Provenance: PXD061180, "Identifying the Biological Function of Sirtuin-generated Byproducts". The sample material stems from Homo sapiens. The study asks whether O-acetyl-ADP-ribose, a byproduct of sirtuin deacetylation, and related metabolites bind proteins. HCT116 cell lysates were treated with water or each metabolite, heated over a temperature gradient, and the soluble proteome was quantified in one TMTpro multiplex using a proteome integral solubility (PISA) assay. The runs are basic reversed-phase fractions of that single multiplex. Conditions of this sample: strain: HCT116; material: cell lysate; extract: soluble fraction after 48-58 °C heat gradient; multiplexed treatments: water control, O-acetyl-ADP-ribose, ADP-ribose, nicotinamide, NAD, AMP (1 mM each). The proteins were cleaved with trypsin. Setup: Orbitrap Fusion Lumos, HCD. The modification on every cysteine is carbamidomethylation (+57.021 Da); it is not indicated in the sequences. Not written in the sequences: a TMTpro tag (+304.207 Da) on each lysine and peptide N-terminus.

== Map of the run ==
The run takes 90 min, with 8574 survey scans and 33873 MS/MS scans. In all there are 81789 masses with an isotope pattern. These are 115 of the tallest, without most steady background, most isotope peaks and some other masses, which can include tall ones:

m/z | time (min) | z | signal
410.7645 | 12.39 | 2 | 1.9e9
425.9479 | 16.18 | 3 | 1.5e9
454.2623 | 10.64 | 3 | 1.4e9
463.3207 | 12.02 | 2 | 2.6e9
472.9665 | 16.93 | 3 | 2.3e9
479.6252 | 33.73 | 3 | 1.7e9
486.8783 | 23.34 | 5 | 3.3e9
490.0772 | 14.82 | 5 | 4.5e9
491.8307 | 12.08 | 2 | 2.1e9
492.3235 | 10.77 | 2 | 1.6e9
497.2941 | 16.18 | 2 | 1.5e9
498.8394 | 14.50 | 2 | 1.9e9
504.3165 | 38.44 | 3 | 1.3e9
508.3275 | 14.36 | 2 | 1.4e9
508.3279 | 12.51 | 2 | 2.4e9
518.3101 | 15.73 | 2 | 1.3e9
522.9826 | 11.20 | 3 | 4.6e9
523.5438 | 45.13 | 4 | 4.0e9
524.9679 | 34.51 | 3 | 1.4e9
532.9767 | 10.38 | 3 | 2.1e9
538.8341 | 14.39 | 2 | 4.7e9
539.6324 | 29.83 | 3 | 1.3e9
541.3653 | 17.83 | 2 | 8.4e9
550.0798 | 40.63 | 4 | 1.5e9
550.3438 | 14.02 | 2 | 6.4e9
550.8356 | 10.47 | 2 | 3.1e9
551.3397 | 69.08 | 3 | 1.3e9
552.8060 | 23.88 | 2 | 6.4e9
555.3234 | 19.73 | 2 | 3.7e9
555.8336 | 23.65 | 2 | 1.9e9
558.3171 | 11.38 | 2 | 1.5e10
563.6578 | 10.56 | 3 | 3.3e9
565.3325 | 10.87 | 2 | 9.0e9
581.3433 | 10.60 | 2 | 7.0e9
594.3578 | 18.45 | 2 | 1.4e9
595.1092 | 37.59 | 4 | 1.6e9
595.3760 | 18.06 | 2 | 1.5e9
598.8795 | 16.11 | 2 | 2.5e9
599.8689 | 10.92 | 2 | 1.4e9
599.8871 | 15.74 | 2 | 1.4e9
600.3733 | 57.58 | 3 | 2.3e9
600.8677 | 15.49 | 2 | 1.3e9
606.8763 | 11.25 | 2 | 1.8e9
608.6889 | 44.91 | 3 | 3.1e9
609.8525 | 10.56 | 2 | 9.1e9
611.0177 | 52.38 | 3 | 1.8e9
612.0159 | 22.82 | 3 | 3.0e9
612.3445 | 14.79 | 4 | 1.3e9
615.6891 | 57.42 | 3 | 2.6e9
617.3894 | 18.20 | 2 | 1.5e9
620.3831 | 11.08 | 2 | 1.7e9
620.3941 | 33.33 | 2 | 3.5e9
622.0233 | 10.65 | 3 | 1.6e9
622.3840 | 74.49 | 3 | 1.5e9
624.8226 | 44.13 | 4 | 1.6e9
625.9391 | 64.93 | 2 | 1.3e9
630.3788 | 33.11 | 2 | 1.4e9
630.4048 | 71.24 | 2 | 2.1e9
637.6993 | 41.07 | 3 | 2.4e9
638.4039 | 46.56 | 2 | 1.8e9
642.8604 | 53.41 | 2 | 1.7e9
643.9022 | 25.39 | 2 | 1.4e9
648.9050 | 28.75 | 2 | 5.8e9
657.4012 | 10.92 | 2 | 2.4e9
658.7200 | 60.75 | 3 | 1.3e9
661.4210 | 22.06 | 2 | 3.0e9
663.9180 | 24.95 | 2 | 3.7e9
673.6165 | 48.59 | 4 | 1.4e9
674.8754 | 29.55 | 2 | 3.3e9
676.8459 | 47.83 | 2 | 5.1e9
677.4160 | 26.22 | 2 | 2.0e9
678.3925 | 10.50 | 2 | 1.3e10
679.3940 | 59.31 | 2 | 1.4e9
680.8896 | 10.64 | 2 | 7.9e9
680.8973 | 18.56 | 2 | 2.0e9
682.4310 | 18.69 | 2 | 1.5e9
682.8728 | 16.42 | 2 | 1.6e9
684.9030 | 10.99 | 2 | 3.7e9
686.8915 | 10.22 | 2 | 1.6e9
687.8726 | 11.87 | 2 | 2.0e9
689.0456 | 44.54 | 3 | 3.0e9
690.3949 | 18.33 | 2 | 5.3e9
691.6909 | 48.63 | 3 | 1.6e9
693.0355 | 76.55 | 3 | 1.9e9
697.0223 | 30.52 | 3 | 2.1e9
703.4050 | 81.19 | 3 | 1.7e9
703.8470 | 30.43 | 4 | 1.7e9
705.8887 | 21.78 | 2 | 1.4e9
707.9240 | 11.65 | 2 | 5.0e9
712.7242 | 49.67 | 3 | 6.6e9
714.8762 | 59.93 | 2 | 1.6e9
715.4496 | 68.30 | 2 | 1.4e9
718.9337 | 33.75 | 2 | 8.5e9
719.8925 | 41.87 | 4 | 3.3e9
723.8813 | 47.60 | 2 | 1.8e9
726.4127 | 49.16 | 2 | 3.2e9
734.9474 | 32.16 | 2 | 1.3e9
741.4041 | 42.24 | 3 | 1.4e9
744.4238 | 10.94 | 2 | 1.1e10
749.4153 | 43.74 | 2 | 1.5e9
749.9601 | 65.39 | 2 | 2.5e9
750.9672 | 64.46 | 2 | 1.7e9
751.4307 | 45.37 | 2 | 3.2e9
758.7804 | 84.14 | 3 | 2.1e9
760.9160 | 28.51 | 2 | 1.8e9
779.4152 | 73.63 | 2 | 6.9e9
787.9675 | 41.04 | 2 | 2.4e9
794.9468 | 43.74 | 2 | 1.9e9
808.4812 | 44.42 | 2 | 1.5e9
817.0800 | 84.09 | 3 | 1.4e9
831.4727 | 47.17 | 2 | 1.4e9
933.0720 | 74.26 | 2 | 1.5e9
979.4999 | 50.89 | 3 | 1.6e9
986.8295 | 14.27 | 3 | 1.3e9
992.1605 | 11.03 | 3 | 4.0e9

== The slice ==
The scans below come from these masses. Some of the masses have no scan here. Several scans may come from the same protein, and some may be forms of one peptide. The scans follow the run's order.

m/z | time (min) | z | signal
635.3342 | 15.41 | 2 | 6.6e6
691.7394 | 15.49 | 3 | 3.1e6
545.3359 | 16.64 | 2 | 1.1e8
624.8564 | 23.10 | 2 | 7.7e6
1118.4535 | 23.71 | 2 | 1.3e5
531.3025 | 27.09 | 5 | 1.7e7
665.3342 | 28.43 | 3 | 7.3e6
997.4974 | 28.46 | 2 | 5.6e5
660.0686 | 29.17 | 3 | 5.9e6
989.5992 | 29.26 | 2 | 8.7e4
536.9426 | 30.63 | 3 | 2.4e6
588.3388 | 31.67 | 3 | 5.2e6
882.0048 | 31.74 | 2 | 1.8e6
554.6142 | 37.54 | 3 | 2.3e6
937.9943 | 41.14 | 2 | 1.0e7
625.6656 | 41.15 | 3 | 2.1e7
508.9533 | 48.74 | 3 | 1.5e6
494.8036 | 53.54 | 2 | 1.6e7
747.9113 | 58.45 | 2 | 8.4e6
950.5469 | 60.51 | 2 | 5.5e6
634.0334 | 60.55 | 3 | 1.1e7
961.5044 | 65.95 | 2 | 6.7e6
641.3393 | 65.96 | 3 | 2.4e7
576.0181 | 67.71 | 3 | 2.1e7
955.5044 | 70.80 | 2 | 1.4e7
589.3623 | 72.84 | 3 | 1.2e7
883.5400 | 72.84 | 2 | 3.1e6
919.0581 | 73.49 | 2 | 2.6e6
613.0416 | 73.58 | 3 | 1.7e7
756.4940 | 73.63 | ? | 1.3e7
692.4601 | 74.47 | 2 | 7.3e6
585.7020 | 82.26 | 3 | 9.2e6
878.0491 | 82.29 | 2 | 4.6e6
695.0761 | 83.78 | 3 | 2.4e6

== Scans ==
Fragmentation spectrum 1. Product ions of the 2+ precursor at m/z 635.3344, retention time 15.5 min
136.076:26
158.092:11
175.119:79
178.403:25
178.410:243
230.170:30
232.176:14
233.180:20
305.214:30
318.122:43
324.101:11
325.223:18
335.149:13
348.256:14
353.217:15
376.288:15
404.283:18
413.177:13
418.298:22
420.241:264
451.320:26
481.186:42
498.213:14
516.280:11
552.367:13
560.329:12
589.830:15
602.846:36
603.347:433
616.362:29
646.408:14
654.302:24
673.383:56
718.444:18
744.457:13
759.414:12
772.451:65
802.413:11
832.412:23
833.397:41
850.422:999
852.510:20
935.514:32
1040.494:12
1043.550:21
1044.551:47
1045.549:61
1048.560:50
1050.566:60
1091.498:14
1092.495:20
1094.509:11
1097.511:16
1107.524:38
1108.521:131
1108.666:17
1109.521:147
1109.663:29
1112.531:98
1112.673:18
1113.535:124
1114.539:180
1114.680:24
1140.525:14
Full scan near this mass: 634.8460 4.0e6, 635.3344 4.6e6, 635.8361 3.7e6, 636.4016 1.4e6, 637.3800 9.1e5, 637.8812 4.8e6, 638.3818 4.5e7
Suggested sequence: DPVGVYCR (prob. 99%)
Peak annotations: {"136.076": "immonium Y", "158.092": "y1-NH3", "175.119": "y1", "305.214": "intact tag", "318.122": "y2-NH3", "324.101": "int YC", "335.149": "y2", "353.217": "int PVGV", "420.241": "b1", "481.186": "y3-NH3", "498.213": "y3", "516.280": "int PVGVY", "616.362": "b3", "654.302": "y5", "673.383": "b4", "744.457": "a5", "772.451": "b5", "833.397": "y7-NH3", "850.422": "y7", "935.514": "b6"}

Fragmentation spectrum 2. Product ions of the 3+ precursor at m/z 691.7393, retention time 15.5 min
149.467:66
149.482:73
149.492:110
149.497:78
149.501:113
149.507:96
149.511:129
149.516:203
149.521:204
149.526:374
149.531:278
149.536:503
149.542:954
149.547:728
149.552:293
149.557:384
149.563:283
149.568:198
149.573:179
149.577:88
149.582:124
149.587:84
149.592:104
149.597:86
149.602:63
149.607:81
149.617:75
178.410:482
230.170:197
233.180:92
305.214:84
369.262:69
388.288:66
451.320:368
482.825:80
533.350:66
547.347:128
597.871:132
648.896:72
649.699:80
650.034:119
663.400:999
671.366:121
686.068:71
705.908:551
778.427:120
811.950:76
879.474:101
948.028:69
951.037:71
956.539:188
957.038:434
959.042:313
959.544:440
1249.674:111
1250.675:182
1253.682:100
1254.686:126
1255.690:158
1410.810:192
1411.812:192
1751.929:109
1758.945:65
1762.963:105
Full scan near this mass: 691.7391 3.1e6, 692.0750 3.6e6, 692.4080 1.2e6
Suggested sequence: KLNETTDPDK (prob. 99%)
Peak annotations: {"305.214": "intact tag", "369.262": "b1++", "451.320": "y1", "482.825": "b3++", "547.347": "b4++", "597.871": "b5++", "663.400": "y3", "686.068": "precursor-NH3+++", "705.908": "b7++", "778.427": "y4", "811.950": "b9++", "879.474": "y5", "1410.810": "b7", "1411.812": "b7 13C"}

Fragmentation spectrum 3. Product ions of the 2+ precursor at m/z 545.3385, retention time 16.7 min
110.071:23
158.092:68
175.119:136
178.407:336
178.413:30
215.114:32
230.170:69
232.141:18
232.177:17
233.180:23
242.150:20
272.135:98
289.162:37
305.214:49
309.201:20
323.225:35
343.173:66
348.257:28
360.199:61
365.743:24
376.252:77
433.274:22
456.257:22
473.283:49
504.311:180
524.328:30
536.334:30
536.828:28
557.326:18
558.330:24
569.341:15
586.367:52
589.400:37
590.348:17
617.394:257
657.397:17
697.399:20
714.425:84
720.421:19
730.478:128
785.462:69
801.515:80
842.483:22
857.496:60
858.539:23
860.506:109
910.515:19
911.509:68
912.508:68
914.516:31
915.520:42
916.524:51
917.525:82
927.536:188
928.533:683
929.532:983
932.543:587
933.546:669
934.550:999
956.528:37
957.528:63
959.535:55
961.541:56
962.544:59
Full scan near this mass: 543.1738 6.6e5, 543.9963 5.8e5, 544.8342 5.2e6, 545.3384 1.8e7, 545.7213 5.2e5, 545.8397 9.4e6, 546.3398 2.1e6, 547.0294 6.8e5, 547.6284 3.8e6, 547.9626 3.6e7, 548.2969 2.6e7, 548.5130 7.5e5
Suggested sequence: AQILAGGR (prob. 99%)
Peak annotations: {"158.092": "y1-NH3", "175.119": "y1", "215.114": "y2-NH3", "232.141": "y2", "242.150": "int LAG", "272.135": "y3-NH3", "289.162": "y3", "305.214": "intact tag", "343.173": "y4-NH3", "348.257": "a1", "360.199": "y4", "376.252": "b1", "456.257": "y5-NH3", "473.283": "y5", "504.311": "b2", "536.334": "precursor-H2O++", "536.828": "precursor-NH3++", "569.341": "y6-NH3", "586.367": "y6", "589.400": "a3", "617.394": "b3", "697.399": "y7-NH3", "714.425": "y7", "730.478": "b4", "801.515": "b5", "858.539": "b6"}

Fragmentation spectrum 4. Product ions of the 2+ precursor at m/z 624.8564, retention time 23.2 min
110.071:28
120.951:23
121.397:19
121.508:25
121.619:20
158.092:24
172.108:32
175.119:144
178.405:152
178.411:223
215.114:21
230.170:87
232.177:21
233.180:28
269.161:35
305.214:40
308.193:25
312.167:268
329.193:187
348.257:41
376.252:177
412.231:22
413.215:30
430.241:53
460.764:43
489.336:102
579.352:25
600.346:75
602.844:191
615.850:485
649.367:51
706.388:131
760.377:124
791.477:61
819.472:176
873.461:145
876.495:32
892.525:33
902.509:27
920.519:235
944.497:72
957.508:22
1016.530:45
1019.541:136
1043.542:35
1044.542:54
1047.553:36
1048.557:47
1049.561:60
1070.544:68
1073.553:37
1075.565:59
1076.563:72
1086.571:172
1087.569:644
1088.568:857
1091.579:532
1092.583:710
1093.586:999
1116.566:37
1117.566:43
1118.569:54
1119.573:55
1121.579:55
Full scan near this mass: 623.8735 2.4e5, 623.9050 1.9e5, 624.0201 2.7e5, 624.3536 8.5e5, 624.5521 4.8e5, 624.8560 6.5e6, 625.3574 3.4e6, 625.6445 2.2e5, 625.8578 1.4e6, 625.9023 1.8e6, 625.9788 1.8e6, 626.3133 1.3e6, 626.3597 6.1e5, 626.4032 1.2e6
Suggested sequence: AICGLTPGR (prob. 99%)
Peak annotations: {"158.092": "y1-NH3", "175.119": "y1", "215.114": "y2-NH3", "305.214": "intact tag", "312.167": "y3-NH3", "329.193": "y3", "348.257": "a1", "376.252": "b1", "412.231": "y4-H2O", "413.215": "y4-NH3", "430.241": "y4", "489.336": "b2", "600.346": "y6", "615.850": "precursor-H2O++", "649.367": "b3", "706.388": "b4", "760.377": "y7", "791.477": "a5", "819.472": "b5", "873.461": "y8", "892.525": "a6", "902.509": "b6-H2O", "920.519": "b6"}

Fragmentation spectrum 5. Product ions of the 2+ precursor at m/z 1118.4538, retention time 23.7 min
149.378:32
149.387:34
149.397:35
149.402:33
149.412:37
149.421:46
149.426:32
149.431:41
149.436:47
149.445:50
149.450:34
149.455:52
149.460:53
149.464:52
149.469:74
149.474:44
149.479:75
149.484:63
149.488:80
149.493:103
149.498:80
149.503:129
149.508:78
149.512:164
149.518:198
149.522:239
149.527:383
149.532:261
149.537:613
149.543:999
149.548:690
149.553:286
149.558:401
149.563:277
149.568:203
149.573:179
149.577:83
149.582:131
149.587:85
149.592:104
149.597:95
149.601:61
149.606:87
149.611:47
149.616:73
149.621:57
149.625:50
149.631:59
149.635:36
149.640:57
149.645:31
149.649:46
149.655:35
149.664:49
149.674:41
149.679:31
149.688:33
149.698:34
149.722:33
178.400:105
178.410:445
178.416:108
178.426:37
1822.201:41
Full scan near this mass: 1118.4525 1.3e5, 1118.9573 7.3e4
Suggested sequence: none found

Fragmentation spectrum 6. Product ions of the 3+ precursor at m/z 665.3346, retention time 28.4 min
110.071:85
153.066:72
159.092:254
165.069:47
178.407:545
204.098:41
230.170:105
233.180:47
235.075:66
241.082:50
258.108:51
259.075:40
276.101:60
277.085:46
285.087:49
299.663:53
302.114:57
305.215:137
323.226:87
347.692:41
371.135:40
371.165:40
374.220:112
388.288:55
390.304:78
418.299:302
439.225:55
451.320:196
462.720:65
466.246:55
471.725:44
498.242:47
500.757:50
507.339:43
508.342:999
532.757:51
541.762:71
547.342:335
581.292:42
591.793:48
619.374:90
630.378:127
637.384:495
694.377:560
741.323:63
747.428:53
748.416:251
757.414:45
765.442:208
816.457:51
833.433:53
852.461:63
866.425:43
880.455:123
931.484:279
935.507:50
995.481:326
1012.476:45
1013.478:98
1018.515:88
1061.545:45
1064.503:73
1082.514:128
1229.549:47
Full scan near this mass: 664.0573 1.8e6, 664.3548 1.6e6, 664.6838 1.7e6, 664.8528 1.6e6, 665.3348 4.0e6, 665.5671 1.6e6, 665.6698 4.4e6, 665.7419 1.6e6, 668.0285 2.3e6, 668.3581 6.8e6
Suggested sequence: IEM[+15.9949]WDSM[+15.9949]QEGK (prob. 99%)
Peak annotations: {"159.092": "immonium W", "235.075": "int SM[+15.9949]", "258.108": "int QE", "259.075": "int EM[+15.9949]-H2O", "276.101": "int M[+15.9949]Q", "277.085": "int EM[+15.9949]", "302.114": "int WD", "305.215": "intact tag", "374.220": "y4-H2O++", "390.304": "a1", "418.299": "b1", "451.320": "y1", "508.342": "y2", "547.342": "b2", "619.374": "y3-H2O", "630.378": "b3-CH4SO", "637.384": "y3", "694.377": "b3", "747.428": "y4-H2O", "748.416": "y4-NH3", "765.442": "y4", "816.457": "b4-CH4SO", "852.461": "a4", "880.455": "b4", "931.484": "b5-CH4SO", "935.507": "y6-CH4SO", "995.481": "b5", "1018.515": "b6-CH4SO", "1064.503": "b6-H2O", "1082.514": "b6", "1229.549": "b7"}

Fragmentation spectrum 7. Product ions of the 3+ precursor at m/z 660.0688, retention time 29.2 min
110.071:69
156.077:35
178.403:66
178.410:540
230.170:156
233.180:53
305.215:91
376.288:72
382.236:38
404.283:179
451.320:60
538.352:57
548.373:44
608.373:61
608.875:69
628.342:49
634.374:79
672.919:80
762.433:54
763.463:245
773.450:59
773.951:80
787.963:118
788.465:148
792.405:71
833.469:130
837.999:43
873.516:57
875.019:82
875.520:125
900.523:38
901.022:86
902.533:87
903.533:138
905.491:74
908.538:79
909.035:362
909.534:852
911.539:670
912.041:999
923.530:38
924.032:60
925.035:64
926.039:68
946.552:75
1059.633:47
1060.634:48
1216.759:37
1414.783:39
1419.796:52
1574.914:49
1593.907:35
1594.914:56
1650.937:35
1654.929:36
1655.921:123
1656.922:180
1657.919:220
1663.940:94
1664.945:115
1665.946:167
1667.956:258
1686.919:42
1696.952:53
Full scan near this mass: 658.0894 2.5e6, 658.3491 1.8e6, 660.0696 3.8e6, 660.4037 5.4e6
Suggested sequence: VTEQALLRPQSK (prob. 99%)
Peak annotations: {"305.215": "intact tag", "376.288": "a1", "382.236": "y4++", "404.283": "b1", "451.320": "y1", "538.352": "y2", "608.373": "b8++", "608.875": "b8++ 13C", "634.374": "b3", "672.919": "y9++", "762.433": "b4", "763.463": "y4", "787.963": "y11++", "788.465": "y11++ 13C", "833.469": "b5", "902.533": "y5-NH3", "946.552": "b6", "1059.633": "b7", "1060.634": "b7 13C", "1574.914": "y11"}

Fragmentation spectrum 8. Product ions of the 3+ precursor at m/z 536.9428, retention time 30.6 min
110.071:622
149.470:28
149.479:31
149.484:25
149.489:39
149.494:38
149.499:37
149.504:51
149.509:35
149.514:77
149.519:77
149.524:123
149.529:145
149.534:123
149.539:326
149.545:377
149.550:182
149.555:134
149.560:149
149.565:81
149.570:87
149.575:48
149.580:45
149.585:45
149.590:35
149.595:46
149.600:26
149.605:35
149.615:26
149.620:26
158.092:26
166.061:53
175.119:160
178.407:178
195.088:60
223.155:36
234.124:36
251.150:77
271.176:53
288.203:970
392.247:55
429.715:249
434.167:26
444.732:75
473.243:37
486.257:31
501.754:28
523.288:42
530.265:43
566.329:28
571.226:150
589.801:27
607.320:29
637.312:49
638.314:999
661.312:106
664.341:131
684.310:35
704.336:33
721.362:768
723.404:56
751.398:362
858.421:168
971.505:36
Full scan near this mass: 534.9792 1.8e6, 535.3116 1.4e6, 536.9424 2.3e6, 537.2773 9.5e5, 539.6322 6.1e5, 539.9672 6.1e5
Suggested sequence: SMDIHGGGFDLR (prob. 99%)
Peak annotations: {"110.071": "immonium H", "158.092": "y1-NH3", "175.119": "y1", "195.088": "int HG", "223.155": "int IH-CO", "251.150": "int IH", "271.176": "y2-NH3", "288.203": "y2", "392.247": "b1", "429.715": "y8++", "444.732": "b5++", "473.243": "b6++", "486.257": "y9++", "501.754": "b7++", "523.288": "b2", "530.265": "b8++", "607.320": "y5", "638.314": "b3", "661.312": "b10++", "664.341": "y6", "704.336": "y7-NH3", "721.362": "y7", "723.404": "a4", "751.398": "b4", "858.421": "y8", "971.505": "y9"}

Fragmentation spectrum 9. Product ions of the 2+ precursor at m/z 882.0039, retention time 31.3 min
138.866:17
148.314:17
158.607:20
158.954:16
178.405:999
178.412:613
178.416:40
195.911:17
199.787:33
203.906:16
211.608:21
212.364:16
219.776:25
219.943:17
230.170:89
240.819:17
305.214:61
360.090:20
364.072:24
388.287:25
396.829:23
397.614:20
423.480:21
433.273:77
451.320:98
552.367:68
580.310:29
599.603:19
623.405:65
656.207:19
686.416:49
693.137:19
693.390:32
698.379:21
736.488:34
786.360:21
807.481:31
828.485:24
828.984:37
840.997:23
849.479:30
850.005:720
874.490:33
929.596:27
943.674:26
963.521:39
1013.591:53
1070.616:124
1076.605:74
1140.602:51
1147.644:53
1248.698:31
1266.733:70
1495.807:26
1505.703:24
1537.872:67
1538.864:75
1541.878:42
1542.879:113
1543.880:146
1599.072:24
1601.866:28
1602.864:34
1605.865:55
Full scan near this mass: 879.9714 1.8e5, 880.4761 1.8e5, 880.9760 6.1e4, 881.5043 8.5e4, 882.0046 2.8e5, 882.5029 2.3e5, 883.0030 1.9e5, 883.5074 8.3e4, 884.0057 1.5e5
Suggested sequence: QM[+15.9949]IGYNLATK (prob. 90%)
Peak annotations: {"305.214": "intact tag", "433.273": "b1", "451.320": "y1", "552.367": "y2", "580.310": "b2", "623.405": "y3", "686.416": "b4-CH4SO", "693.390": "b3", "736.488": "y4", "849.479": "b5-CH4SO", "850.005": "precursor-CH4SO++", "963.521": "b6-CH4SO", "1013.591": "y6", "1070.616": "y7", "1076.605": "b7-CH4SO", "1140.602": "b7", "1147.644": "b8-CH4SO", "1248.698": "b9-CH4SO", "1266.733": "y9-CH4SO"}

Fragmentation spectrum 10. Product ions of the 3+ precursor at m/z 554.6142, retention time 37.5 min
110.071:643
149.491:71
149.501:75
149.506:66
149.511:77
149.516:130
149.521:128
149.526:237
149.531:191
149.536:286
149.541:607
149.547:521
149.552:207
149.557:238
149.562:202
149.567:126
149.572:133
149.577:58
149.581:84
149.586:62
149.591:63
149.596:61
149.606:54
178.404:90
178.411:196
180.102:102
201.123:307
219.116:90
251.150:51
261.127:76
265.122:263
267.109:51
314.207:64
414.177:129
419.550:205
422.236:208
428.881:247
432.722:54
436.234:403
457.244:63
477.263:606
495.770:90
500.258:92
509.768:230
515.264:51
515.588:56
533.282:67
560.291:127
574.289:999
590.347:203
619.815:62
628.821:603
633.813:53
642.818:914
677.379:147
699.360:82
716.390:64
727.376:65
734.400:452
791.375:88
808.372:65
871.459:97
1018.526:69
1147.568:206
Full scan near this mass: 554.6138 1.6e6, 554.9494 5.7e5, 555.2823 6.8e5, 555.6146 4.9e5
Suggested sequence: GDLSGHFEHLM[+15.9949]V (prob. 99%)
Peak annotations: {"110.071": "immonium H", "201.123": "y2-CH4SO", "251.150": "int HL", "261.127": "int LM[+15.9949]", "265.122": "y2", "267.109": "int EH", "314.207": "y3-CH4SO", "414.177": "int HFE", "436.234": "b6++", "477.263": "b2", "509.768": "b7++", "515.264": "y4", "533.282": "precursor-CH4SO+++", "574.289": "b8++", "590.347": "b3", "633.813": "b9-H2O++", "642.818": "b9++", "677.379": "b4", "699.360": "b10++", "716.390": "b5-H2O", "727.376": "y6-CH4SO", "734.400": "b5", "791.375": "y6", "871.459": "b6", "1018.526": "b7", "1147.568": "b8"}

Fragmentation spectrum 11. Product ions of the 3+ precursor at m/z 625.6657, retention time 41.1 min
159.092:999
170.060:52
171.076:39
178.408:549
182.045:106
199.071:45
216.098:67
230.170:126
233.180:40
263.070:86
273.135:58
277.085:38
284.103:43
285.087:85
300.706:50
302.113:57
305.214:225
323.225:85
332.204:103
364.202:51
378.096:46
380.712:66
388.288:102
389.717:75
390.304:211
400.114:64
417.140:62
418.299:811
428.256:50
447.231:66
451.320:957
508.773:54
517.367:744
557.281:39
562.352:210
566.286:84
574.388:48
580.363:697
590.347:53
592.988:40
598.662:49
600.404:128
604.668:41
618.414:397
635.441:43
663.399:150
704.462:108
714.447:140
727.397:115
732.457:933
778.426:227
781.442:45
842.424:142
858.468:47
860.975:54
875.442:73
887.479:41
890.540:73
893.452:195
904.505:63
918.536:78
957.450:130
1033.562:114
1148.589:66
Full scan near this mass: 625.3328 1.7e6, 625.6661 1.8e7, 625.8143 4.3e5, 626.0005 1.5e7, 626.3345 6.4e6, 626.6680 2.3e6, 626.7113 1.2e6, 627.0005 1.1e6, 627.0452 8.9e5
Suggested sequence: GLVTGWDDM[+15.9949]EK (prob. 95%)
Peak annotations: {"159.092": "immonium W", "263.070": "int DM[+15.9949]", "277.085": "int M[+15.9949]E", "302.113": "int WD", "305.214": "intact tag", "332.204": "y3-CH4SO++", "364.202": "y3++", "378.096": "int DDM[+15.9949]", "417.140": "int WDD", "451.320": "y1", "562.352": "y2-H2O", "574.388": "b3", "580.363": "y2", "663.399": "y3-CH4SO", "704.462": "a5", "714.447": "b5-H2O", "727.397": "y3", "732.457": "b5", "778.426": "y4-CH4SO", "842.424": "y4", "890.540": "a6", "893.452": "y5-CH4SO", "918.536": "b6", "957.450": "y5", "1033.562": "b7", "1148.589": "b8"}

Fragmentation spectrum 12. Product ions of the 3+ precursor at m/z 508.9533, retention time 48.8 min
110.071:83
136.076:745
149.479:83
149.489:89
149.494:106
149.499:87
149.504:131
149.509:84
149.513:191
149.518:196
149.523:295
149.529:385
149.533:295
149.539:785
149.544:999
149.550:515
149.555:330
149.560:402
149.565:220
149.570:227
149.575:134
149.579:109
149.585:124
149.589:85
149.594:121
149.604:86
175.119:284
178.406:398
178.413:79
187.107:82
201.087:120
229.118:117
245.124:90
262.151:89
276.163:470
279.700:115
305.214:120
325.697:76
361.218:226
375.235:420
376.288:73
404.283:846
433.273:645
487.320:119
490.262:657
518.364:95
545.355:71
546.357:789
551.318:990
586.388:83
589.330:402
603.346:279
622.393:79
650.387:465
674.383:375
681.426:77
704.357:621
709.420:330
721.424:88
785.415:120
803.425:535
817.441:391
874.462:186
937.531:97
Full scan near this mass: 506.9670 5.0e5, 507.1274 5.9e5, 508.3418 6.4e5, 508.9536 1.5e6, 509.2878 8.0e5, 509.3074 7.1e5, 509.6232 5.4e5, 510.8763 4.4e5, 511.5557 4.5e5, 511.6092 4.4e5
Suggested sequence: VM[+15.9949]VAEALDISR as its M+1 isotope (prob. 99%)
Peak annotations: {"175.119": "y1", "245.124": "y2-NH3", "262.151": "y2", "305.214": "intact tag", "375.235": "y3", "376.288": "a1", "404.283": "b1", "487.320": "b2-CH4SO", "490.262": "y4", "551.318": "b2", "586.388": "b3-CH4SO", "603.346": "y5", "622.393": "a3", "650.387": "b3", "674.383": "y6", "721.424": "b4", "785.415": "y7-H2O", "803.425": "y7", "874.462": "y8"}

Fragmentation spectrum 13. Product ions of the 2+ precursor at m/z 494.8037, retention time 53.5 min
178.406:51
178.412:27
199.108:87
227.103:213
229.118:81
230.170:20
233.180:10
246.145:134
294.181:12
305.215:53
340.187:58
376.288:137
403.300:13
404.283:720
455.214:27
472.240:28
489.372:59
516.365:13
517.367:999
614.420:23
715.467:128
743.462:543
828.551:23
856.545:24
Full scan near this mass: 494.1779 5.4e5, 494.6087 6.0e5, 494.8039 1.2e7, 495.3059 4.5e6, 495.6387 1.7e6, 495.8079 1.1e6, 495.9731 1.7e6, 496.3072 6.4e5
Suggested sequence: LVPEAVG (prob. 65%)
Peak annotations: {"199.108": "int PE-CO", "227.103": "int PE", "246.145": "y3", "305.215": "intact tag", "472.240": "y5", "489.372": "a2", "517.367": "b2", "614.420": "b3", "715.467": "a4", "743.462": "b4"}

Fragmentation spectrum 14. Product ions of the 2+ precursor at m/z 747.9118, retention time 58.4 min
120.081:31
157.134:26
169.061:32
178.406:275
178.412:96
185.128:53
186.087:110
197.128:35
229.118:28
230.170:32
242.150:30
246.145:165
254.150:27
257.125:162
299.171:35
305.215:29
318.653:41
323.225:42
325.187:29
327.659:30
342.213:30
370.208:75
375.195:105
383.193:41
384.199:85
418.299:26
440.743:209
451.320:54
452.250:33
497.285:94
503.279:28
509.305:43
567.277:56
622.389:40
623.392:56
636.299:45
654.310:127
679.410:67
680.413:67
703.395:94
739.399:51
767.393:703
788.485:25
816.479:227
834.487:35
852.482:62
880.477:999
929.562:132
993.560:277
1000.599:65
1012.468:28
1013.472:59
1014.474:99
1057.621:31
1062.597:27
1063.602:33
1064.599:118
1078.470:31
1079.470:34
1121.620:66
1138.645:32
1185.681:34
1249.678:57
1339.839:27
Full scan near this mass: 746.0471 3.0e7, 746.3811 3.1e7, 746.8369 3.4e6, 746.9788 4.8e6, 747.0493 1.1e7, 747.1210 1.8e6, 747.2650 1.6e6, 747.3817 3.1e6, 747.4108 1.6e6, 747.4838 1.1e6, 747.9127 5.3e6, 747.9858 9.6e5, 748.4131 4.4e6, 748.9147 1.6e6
Suggested sequence: M[+15.9949]DSLLIAGQIN (prob. 99%)
Peak annotations: {"157.134": "int IA-CO", "185.128": "int IA", "186.087": "int GQ", "229.118": "y2-NH3", "242.150": "int QI", "246.145": "y2", "257.125": "int AGQ", "299.171": "int GQI", "305.215": "intact tag", "370.208": "int IAGQ", "452.250": "b1", "503.279": "b2-CH4SO", "567.277": "b2", "636.299": "b3-H2O", "654.310": "b3", "703.395": "b4-CH4SO", "739.399": "precursor-NH3++", "767.393": "b4", "816.479": "b5-CH4SO", "852.482": "a5", "880.477": "b5", "929.562": "b6-CH4SO", "993.560": "b6", "1000.599": "b7-CH4SO", "1057.621": "b8-CH4SO", "1064.599": "b7", "1121.620": "b8", "1185.681": "b9-CH4SO", "1249.678": "b9"}

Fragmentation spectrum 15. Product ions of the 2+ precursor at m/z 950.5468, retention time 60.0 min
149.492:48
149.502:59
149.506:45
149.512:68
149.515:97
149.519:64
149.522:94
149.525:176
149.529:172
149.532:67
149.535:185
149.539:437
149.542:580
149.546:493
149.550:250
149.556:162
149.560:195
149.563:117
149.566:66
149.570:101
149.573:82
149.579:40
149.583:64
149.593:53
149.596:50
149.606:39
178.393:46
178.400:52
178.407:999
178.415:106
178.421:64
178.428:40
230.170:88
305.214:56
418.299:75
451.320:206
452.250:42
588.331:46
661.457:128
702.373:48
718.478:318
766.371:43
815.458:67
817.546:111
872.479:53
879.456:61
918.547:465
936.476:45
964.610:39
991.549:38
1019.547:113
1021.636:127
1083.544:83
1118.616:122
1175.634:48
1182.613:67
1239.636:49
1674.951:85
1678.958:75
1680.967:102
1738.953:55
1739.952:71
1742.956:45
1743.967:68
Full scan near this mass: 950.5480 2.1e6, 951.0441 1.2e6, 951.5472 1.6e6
Suggested sequence: M[+15.9949]AENLGFVGPLK (prob. 99%)
Peak annotations: {"305.214": "intact tag", "451.320": "y1", "452.250": "b1", "588.331": "b3-CH4SO", "661.457": "y3", "702.373": "b4-CH4SO", "718.478": "y4", "766.371": "b4", "815.458": "b5-CH4SO", "817.546": "y5", "872.479": "b6-CH4SO", "879.456": "b5", "918.547": "precursor-CH4SO++", "936.476": "b6", "964.610": "y6", "1019.547": "b7-CH4SO", "1021.636": "y7", "1083.544": "b7", "1118.616": "b8-CH4SO", "1175.634": "b9-CH4SO", "1182.613": "b8", "1239.636": "b9"}

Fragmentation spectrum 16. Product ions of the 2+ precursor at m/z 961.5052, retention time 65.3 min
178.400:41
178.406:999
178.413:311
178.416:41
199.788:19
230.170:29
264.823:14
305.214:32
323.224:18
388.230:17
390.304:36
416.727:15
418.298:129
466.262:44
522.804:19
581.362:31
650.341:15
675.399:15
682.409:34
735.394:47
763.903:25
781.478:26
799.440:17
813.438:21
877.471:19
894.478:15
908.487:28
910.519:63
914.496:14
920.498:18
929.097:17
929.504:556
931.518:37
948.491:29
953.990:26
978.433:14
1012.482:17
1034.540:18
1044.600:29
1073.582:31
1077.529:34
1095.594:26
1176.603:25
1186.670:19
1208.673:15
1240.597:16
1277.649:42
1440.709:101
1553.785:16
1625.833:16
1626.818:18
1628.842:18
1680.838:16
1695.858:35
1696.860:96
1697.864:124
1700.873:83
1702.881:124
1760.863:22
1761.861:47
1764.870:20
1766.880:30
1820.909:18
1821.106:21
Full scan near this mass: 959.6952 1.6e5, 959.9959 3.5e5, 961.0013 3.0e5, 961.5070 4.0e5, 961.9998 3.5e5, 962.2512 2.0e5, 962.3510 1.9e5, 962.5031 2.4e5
Suggested sequence: LYTVEYLSNM[+15.9949]VGGR (prob. 90%)
Peak annotations: {"305.214": "intact tag", "388.230": "y4", "390.304": "a1", "418.298": "b1", "581.362": "b2", "682.409": "b3", "781.478": "b4", "910.519": "b5", "929.504": "precursor-CH4SO++", "948.491": "y9-CH4SO", "1012.482": "y9", "1073.582": "b6", "1077.529": "y10-CH4SO", "1176.603": "y11-CH4SO", "1186.670": "b7", "1240.597": "y11", "1277.649": "y12-CH4SO", "1440.709": "y13-CH4SO"}

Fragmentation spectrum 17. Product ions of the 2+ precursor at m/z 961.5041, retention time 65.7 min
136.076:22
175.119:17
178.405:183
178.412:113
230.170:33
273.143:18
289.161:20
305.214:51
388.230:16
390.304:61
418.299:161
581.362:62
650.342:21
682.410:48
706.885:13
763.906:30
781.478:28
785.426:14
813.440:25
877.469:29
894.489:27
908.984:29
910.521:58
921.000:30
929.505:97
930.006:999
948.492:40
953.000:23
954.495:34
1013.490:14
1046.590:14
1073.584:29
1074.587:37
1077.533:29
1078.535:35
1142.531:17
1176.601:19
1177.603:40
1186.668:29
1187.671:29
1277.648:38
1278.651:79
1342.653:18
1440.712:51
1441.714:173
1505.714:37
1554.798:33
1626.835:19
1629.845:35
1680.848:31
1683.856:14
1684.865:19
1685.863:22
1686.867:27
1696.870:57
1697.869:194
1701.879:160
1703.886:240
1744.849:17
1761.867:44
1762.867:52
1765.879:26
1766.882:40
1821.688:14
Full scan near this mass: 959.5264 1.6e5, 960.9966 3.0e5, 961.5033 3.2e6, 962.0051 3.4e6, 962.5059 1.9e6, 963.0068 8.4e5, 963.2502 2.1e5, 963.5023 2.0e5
The same precursor as scan 16 and at about the same time. Recurring here: scan 16's b1, b2, b3, b4, b5, b6, b7 and y4.
Suggested sequence: LYTVEYLSNM[+15.9949]VGGR (prob. 90%)
Peak annotations: {"136.076": "immonium Y", "175.119": "y1", "289.161": "y3", "305.214": "intact tag", "388.230": "y4", "390.304": "a1", "418.299": "b1", "581.362": "b2", "682.410": "b3", "781.478": "b4", "785.426": "y8-CH4SO", "910.521": "b5", "929.505": "precursor-CH4SO++", "948.492": "y9-CH4SO", "953.000": "precursor-NH3++", "1073.584": "b6", "1074.587": "b6 13C", "1077.533": "y10-CH4SO", "1078.535": "y10-CH4SO 13C", "1176.601": "y11-CH4SO", "1186.668": "b7", "1187.671": "b7 13C", "1277.648": "y12-CH4SO", "1440.712": "y13-CH4SO"}

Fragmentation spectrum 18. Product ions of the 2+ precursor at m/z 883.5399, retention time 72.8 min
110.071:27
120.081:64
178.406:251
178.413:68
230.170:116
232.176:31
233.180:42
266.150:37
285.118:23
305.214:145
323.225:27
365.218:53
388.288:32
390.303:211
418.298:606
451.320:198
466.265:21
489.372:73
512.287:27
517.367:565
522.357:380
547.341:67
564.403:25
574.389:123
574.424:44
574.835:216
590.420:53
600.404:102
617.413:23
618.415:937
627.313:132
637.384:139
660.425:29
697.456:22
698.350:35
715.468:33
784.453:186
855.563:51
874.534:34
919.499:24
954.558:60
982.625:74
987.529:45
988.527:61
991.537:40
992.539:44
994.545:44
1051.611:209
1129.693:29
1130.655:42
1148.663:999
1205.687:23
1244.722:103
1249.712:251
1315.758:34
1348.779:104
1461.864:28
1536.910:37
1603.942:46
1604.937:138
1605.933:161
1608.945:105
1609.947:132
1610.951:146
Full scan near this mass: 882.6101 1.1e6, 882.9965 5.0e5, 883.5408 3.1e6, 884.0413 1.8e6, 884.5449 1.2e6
Suggested sequence: LVTPPAVFDAK (prob. 99%)
Peak annotations: {"120.081": "immonium F", "266.150": "int PPA", "305.214": "intact tag", "365.218": "int PPAV", "390.303": "a1", "418.298": "b1", "451.320": "y1", "489.372": "a2", "512.287": "int PPAVF", "517.367": "b2", "522.357": "y2", "574.835": "y8++", "590.420": "a3", "600.404": "b3-H2O", "618.415": "b3", "627.313": "int PPAVFD", "637.384": "y3", "697.456": "b4-H2O", "715.468": "b4", "784.453": "y4", "874.534": "precursor-H2O++", "954.558": "y6", "982.625": "b7", "1051.611": "y7", "1129.693": "b8", "1130.655": "y8-H2O", "1148.663": "y8", "1244.722": "b9", "1249.712": "y9", "1315.758": "b10", "1348.779": "y10"}

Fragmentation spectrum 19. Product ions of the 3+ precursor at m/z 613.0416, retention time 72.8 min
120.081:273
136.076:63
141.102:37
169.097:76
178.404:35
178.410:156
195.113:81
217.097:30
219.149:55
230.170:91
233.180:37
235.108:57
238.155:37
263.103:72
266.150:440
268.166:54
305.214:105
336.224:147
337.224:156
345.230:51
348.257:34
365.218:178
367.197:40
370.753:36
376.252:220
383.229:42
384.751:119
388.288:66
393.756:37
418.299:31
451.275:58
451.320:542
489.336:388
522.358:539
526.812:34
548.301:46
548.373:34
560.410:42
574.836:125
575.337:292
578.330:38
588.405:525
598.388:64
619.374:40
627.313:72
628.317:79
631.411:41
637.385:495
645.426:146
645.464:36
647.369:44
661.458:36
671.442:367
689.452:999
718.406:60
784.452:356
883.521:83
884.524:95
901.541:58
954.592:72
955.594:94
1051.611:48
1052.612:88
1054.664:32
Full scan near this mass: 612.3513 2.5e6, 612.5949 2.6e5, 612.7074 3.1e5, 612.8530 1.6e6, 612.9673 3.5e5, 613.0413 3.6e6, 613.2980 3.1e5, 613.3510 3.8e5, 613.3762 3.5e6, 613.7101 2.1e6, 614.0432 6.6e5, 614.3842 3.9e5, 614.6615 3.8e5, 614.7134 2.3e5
Against scan 18, this peptide measures about 71.04 Da heavier. Recurring here: scan 18's y1, y2, y3, y4, y7 and y8++. Shifted by that mass: scan 18's b1 to 489.336 (b2 here), b2 to 588.405 (b3 here), b3 to 689.452 (b4 here).
Suggested sequence: ALVTPPAVFDAK (prob. 99%)
Peak annotations: {"120.081": "immonium F", "141.102": "int PA-CO", "169.097": "int PA", "195.113": "int PP", "235.108": "int FD-CO", "263.103": "int FD", "266.150": "int PPA", "268.166": "int PAV", "305.214": "intact tag", "348.257": "a1", "365.218": "int PPAV", "367.197": "int TPPA", "376.252": "b1", "451.320": "y1", "489.336": "b2", "522.358": "y2", "560.410": "a3", "574.836": "y8++", "588.405": "b3", "619.374": "y3-H2O", "627.313": "int PPAVFD", "637.385": "y3", "661.458": "a4", "671.442": "b4-H2O", "689.452": "b4", "784.452": "y4", "883.521": "y5", "954.592": "b7", "1051.611": "y7"}

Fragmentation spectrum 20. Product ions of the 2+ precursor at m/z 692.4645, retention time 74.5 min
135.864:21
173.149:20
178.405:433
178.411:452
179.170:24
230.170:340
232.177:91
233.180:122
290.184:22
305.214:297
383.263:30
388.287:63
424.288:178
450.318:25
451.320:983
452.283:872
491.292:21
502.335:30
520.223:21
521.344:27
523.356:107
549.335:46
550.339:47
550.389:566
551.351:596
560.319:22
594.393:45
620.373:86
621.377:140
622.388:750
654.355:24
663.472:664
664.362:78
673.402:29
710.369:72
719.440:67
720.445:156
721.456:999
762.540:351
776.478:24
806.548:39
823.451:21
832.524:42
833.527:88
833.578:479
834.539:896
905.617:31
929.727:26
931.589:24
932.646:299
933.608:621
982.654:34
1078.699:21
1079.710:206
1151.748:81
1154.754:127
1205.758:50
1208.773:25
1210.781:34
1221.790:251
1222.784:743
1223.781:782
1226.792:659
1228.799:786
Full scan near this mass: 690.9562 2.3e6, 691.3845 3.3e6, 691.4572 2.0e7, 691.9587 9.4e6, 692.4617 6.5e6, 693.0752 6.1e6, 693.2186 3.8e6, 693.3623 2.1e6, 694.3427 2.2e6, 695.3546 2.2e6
Suggested sequence: FLGVIVK (prob. 90%)
Peak annotations: {"305.214": "intact tag", "383.263": "int LGVI", "424.288": "a1", "451.320": "y1", "452.283": "b1", "550.389": "y2", "594.393": "a3", "622.388": "b3", "663.472": "y3", "721.456": "b4", "762.540": "y4", "806.548": "a5", "834.539": "b5", "905.617": "a6", "932.646": "y6", "933.608": "b6"}

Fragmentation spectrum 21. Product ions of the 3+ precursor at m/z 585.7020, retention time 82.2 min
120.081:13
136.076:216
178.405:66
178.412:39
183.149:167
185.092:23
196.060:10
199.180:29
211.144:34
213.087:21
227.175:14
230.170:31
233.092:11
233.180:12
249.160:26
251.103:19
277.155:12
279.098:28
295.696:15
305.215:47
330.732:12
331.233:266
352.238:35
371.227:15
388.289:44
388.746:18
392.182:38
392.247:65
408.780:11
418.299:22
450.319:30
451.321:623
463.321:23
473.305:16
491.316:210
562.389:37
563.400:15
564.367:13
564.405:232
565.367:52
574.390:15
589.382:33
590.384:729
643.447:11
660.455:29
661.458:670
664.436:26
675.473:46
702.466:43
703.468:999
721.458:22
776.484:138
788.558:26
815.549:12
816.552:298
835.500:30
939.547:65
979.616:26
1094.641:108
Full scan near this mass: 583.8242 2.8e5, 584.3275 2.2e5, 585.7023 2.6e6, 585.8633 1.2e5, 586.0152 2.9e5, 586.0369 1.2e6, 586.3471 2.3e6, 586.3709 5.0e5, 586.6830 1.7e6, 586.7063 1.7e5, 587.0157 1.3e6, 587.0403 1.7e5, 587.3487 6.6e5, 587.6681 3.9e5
Suggested sequence: SVVLIYDPIK (prob. 99%)
Peak annotations: {"136.076": "immonium Y", "183.149": "int PI-CO", "185.092": "int DP-CO", "199.180": "int LI-CO", "211.144": "int PI", "213.087": "int DP", "227.175": "int LI", "249.160": "int IY-CO", "251.103": "int YD-CO", "277.155": "int IY", "279.098": "int YD", "305.215": "intact tag", "331.233": "y3++", "388.746": "y4++", "392.182": "int IYD", "392.247": "b1", "451.321": "y1", "463.321": "a2", "473.305": "b2-H2O", "491.316": "b2", "562.389": "a3", "564.405": "y2", "590.384": "b3", "643.447": "y3-H2O", "661.458": "y3", "675.473": "a4", "703.468": "b4", "776.484": "y4", "788.558": "a5", "816.552": "b5", "939.547": "y5", "979.616": "b6", "1094.641": "b7"}

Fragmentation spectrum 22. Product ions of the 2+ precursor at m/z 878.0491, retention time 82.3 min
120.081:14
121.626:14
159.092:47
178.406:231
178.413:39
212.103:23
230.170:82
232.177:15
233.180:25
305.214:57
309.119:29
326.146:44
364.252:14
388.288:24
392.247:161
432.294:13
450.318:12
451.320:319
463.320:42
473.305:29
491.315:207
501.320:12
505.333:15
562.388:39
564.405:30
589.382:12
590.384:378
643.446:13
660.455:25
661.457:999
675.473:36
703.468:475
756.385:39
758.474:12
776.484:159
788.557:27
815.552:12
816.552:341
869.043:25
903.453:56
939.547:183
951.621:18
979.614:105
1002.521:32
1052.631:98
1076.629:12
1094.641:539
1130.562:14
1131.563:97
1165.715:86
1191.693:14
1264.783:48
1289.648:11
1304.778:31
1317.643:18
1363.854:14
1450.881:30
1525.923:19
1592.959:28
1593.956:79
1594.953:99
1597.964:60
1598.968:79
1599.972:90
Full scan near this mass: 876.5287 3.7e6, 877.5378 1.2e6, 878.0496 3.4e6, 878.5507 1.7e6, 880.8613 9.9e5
Same neutral mass as scan 21, at another charge and at about the same time. Shared peaks include that scan's b5, b6, b7, y1, y2, y3, y4 and y5.
Suggested sequence: SVVLIYDPIK (prob. 99%)
Peak annotations: {"305.214": "intact tag", "364.252": "a1", "392.247": "b1", "451.320": "y1", "463.320": "a2", "473.305": "b2-H2O", "491.315": "b2", "562.388": "a3", "564.405": "y2", "590.384": "b3", "643.446": "y3-H2O", "661.457": "y3", "675.473": "a4", "703.468": "b4", "758.474": "y4-H2O", "776.484": "y4", "788.557": "a5", "816.552": "b5", "869.043": "precursor-H2O++", "939.547": "y5", "951.621": "a6", "979.614": "b6", "1052.631": "y6", "1076.629": "b7-H2O", "1094.641": "b7", "1165.715": "y7", "1191.693": "b8", "1264.783": "y8", "1304.778": "b9", "1363.854": "y9"}

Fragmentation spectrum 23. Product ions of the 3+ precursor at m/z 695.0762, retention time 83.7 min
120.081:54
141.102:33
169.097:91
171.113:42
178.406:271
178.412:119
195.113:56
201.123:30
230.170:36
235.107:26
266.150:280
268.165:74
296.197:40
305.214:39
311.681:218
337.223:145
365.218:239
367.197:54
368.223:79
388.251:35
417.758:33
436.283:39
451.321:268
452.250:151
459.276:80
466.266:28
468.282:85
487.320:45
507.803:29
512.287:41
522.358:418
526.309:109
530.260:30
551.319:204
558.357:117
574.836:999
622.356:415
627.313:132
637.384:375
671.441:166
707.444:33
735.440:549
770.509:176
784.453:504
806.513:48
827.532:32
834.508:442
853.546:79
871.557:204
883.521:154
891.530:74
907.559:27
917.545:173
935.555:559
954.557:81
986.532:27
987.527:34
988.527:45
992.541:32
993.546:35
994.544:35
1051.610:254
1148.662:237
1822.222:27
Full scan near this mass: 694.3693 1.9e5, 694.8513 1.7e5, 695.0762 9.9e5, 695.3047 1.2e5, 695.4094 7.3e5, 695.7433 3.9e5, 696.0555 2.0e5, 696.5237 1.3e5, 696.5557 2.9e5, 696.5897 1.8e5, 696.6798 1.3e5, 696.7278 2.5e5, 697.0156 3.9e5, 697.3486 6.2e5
Relative to scan 19, this peptide measures about 246.10 Da heavier. Recurring here: scan 19's y1, y2, y3, y4, y5, y7 and y8++. Moved by the same mass: that scan's b1 to 622.356 (b3 here), b2 to 735.440 (b4 here), b3 to 834.508 (b5 here), b4 to 935.555 (b6 here).
Suggested sequence: M[+15.9949]VALVTPPAVFDAK (prob. 99%)
Peak annotations: {"120.081": "immonium F", "141.102": "int PA-CO", "169.097": "int PA", "171.113": "int VA", "195.113": "int PP", "201.123": "int VT", "266.150": "int PPA", "268.165": "int PAV", "305.214": "intact tag", "365.218": "int PPAV", "367.197": "int TPPA", "451.321": "y1", "452.250": "b1", "487.320": "b2-CH4SO", "512.287": "int PPAVF", "522.358": "y2", "526.309": "y7++", "530.260": "int PAVFD", "551.319": "b2", "558.357": "b3-CH4SO", "574.836": "y8++", "622.356": "b3", "627.313": "int PPAVFD", "637.384": "y3", "671.441": "b4-CH4SO", "707.444": "a4", "735.440": "b4", "770.509": "b5-CH4SO", "784.453": "y4", "806.513": "a5", "834.508": "b5", "871.557": "b6-CH4SO", "883.521": "y5", "907.559": "a6", "917.545": "b6-H2O", "935.555": "b6", "954.557": "y6", "1051.610": "y7", "1148.662": "y8"}

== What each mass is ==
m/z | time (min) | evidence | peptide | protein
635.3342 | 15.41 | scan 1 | DPVGVYCR | KIF23
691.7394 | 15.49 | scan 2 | KLNETTDPDK | CARS1
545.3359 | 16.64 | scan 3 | AQILAGGR | SUCLG2
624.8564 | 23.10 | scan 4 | AICGLTPGR | KIF23
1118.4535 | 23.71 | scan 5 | not assigned | -
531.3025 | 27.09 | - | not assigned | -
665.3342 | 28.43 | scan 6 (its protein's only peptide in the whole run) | IEM[+15.9949]WDSM[+15.9949]QEGK | SELENOS (rests on one peptide)
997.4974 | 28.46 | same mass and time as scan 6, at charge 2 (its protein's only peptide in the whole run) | IEM[+15.9949]WDSM[+15.9949]QEGK | SELENOS (rests on one peptide)
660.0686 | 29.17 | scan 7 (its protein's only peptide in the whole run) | VTEQALLRPQSK | PLEKHA1 (rests on one peptide)
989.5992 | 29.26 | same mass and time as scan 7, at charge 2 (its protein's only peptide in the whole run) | VTEQALLRPQSK | PLEKHA1 (rests on one peptide)
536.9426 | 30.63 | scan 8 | SMDIHGGGFDLR | CARS1
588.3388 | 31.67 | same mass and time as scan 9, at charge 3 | QM[+15.9949]IGYNLATK | SUCLG2
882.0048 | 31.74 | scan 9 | QM[+15.9949]IGYNLATK | SUCLG2
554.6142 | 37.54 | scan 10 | GDLSGHFEHLM[+15.9949]V | ANXA3
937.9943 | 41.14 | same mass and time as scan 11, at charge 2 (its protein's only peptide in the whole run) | GLVTGWDDM[+15.9949]EK | ACTRT1 (rests on one peptide)
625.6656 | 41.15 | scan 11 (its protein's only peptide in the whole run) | GLVTGWDDM[+15.9949]EK | ACTRT1 (rests on one peptide)
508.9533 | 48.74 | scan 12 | VM[+15.9949]VAEALDISR as its M+1 isotope | SUCLG2
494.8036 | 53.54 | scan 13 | LVPEAVG (uncertain) | CARS1, if the peptide is right
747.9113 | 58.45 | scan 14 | M[+15.9949]DSLLIAGQIN | EIF3H
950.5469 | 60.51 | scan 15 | M[+15.9949]AENLGFVGPLK | SUCLG2
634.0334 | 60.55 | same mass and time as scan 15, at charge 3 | M[+15.9949]AENLGFVGPLK | SUCLG2
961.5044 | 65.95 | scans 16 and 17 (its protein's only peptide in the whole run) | LYTVEYLSNM[+15.9949]VGGR | BLMH (rests on one peptide)
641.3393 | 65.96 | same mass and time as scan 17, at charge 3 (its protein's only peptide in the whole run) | LYTVEYLSNM[+15.9949]VGGR | BLMH (rests on one peptide)
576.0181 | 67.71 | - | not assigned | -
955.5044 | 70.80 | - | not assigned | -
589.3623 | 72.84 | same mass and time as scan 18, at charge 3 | LVTPPAVFDAK | ANXA3
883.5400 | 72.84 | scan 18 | LVTPPAVFDAK | ANXA3
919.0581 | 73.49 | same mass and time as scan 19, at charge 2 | ALVTPPAVFDAK | ANXA3
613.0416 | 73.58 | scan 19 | ALVTPPAVFDAK | ANXA3
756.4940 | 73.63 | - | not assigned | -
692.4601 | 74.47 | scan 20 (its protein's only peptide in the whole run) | FLGVIVK | ZNF280C (rests on one peptide)
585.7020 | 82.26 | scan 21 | SVVLIYDPIK | EIF3H
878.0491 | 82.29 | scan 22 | SVVLIYDPIK | EIF3H
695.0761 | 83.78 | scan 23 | M[+15.9949]VALVTPPAVFDAK | ANXA3

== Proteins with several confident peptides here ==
- Scans 1 and 4: 2 peptides of Kinesin-like protein KIF23 (KIF23, Q02241). These scans cover residues 24-31 and 445-453 of its 960 residues.
- Scans 2 and 8: 2 peptides of Cysteine--tRNA ligase, cytoplasmic (CARS1, P49589). These scans cover residues 139-148 and 359-370 of its 748 residues. Scan 13 may belong here too.
- Scans 3, 9, 12 and 15: 4 peptides of Succinate--CoA ligase [GDP-forming] subunit beta, mitochondrial (SUCLG2, Q96I99). These scans cover residues 84-91, 119-128, 140-150 and 207-218 of its 432 residues.
- Scans 10, 18, 19 and 23: 4 peptides of Annexin A3 (ANXA3, P12429). These scans cover residues 74-97 of its 323 residues.
- Scans 14, 21 and 22: 2 peptides of Eukaryotic translation initiation factor 3 subunit H (EIF3H, O15372). These scans cover residues 147-156 and 314-324 of its 352 residues.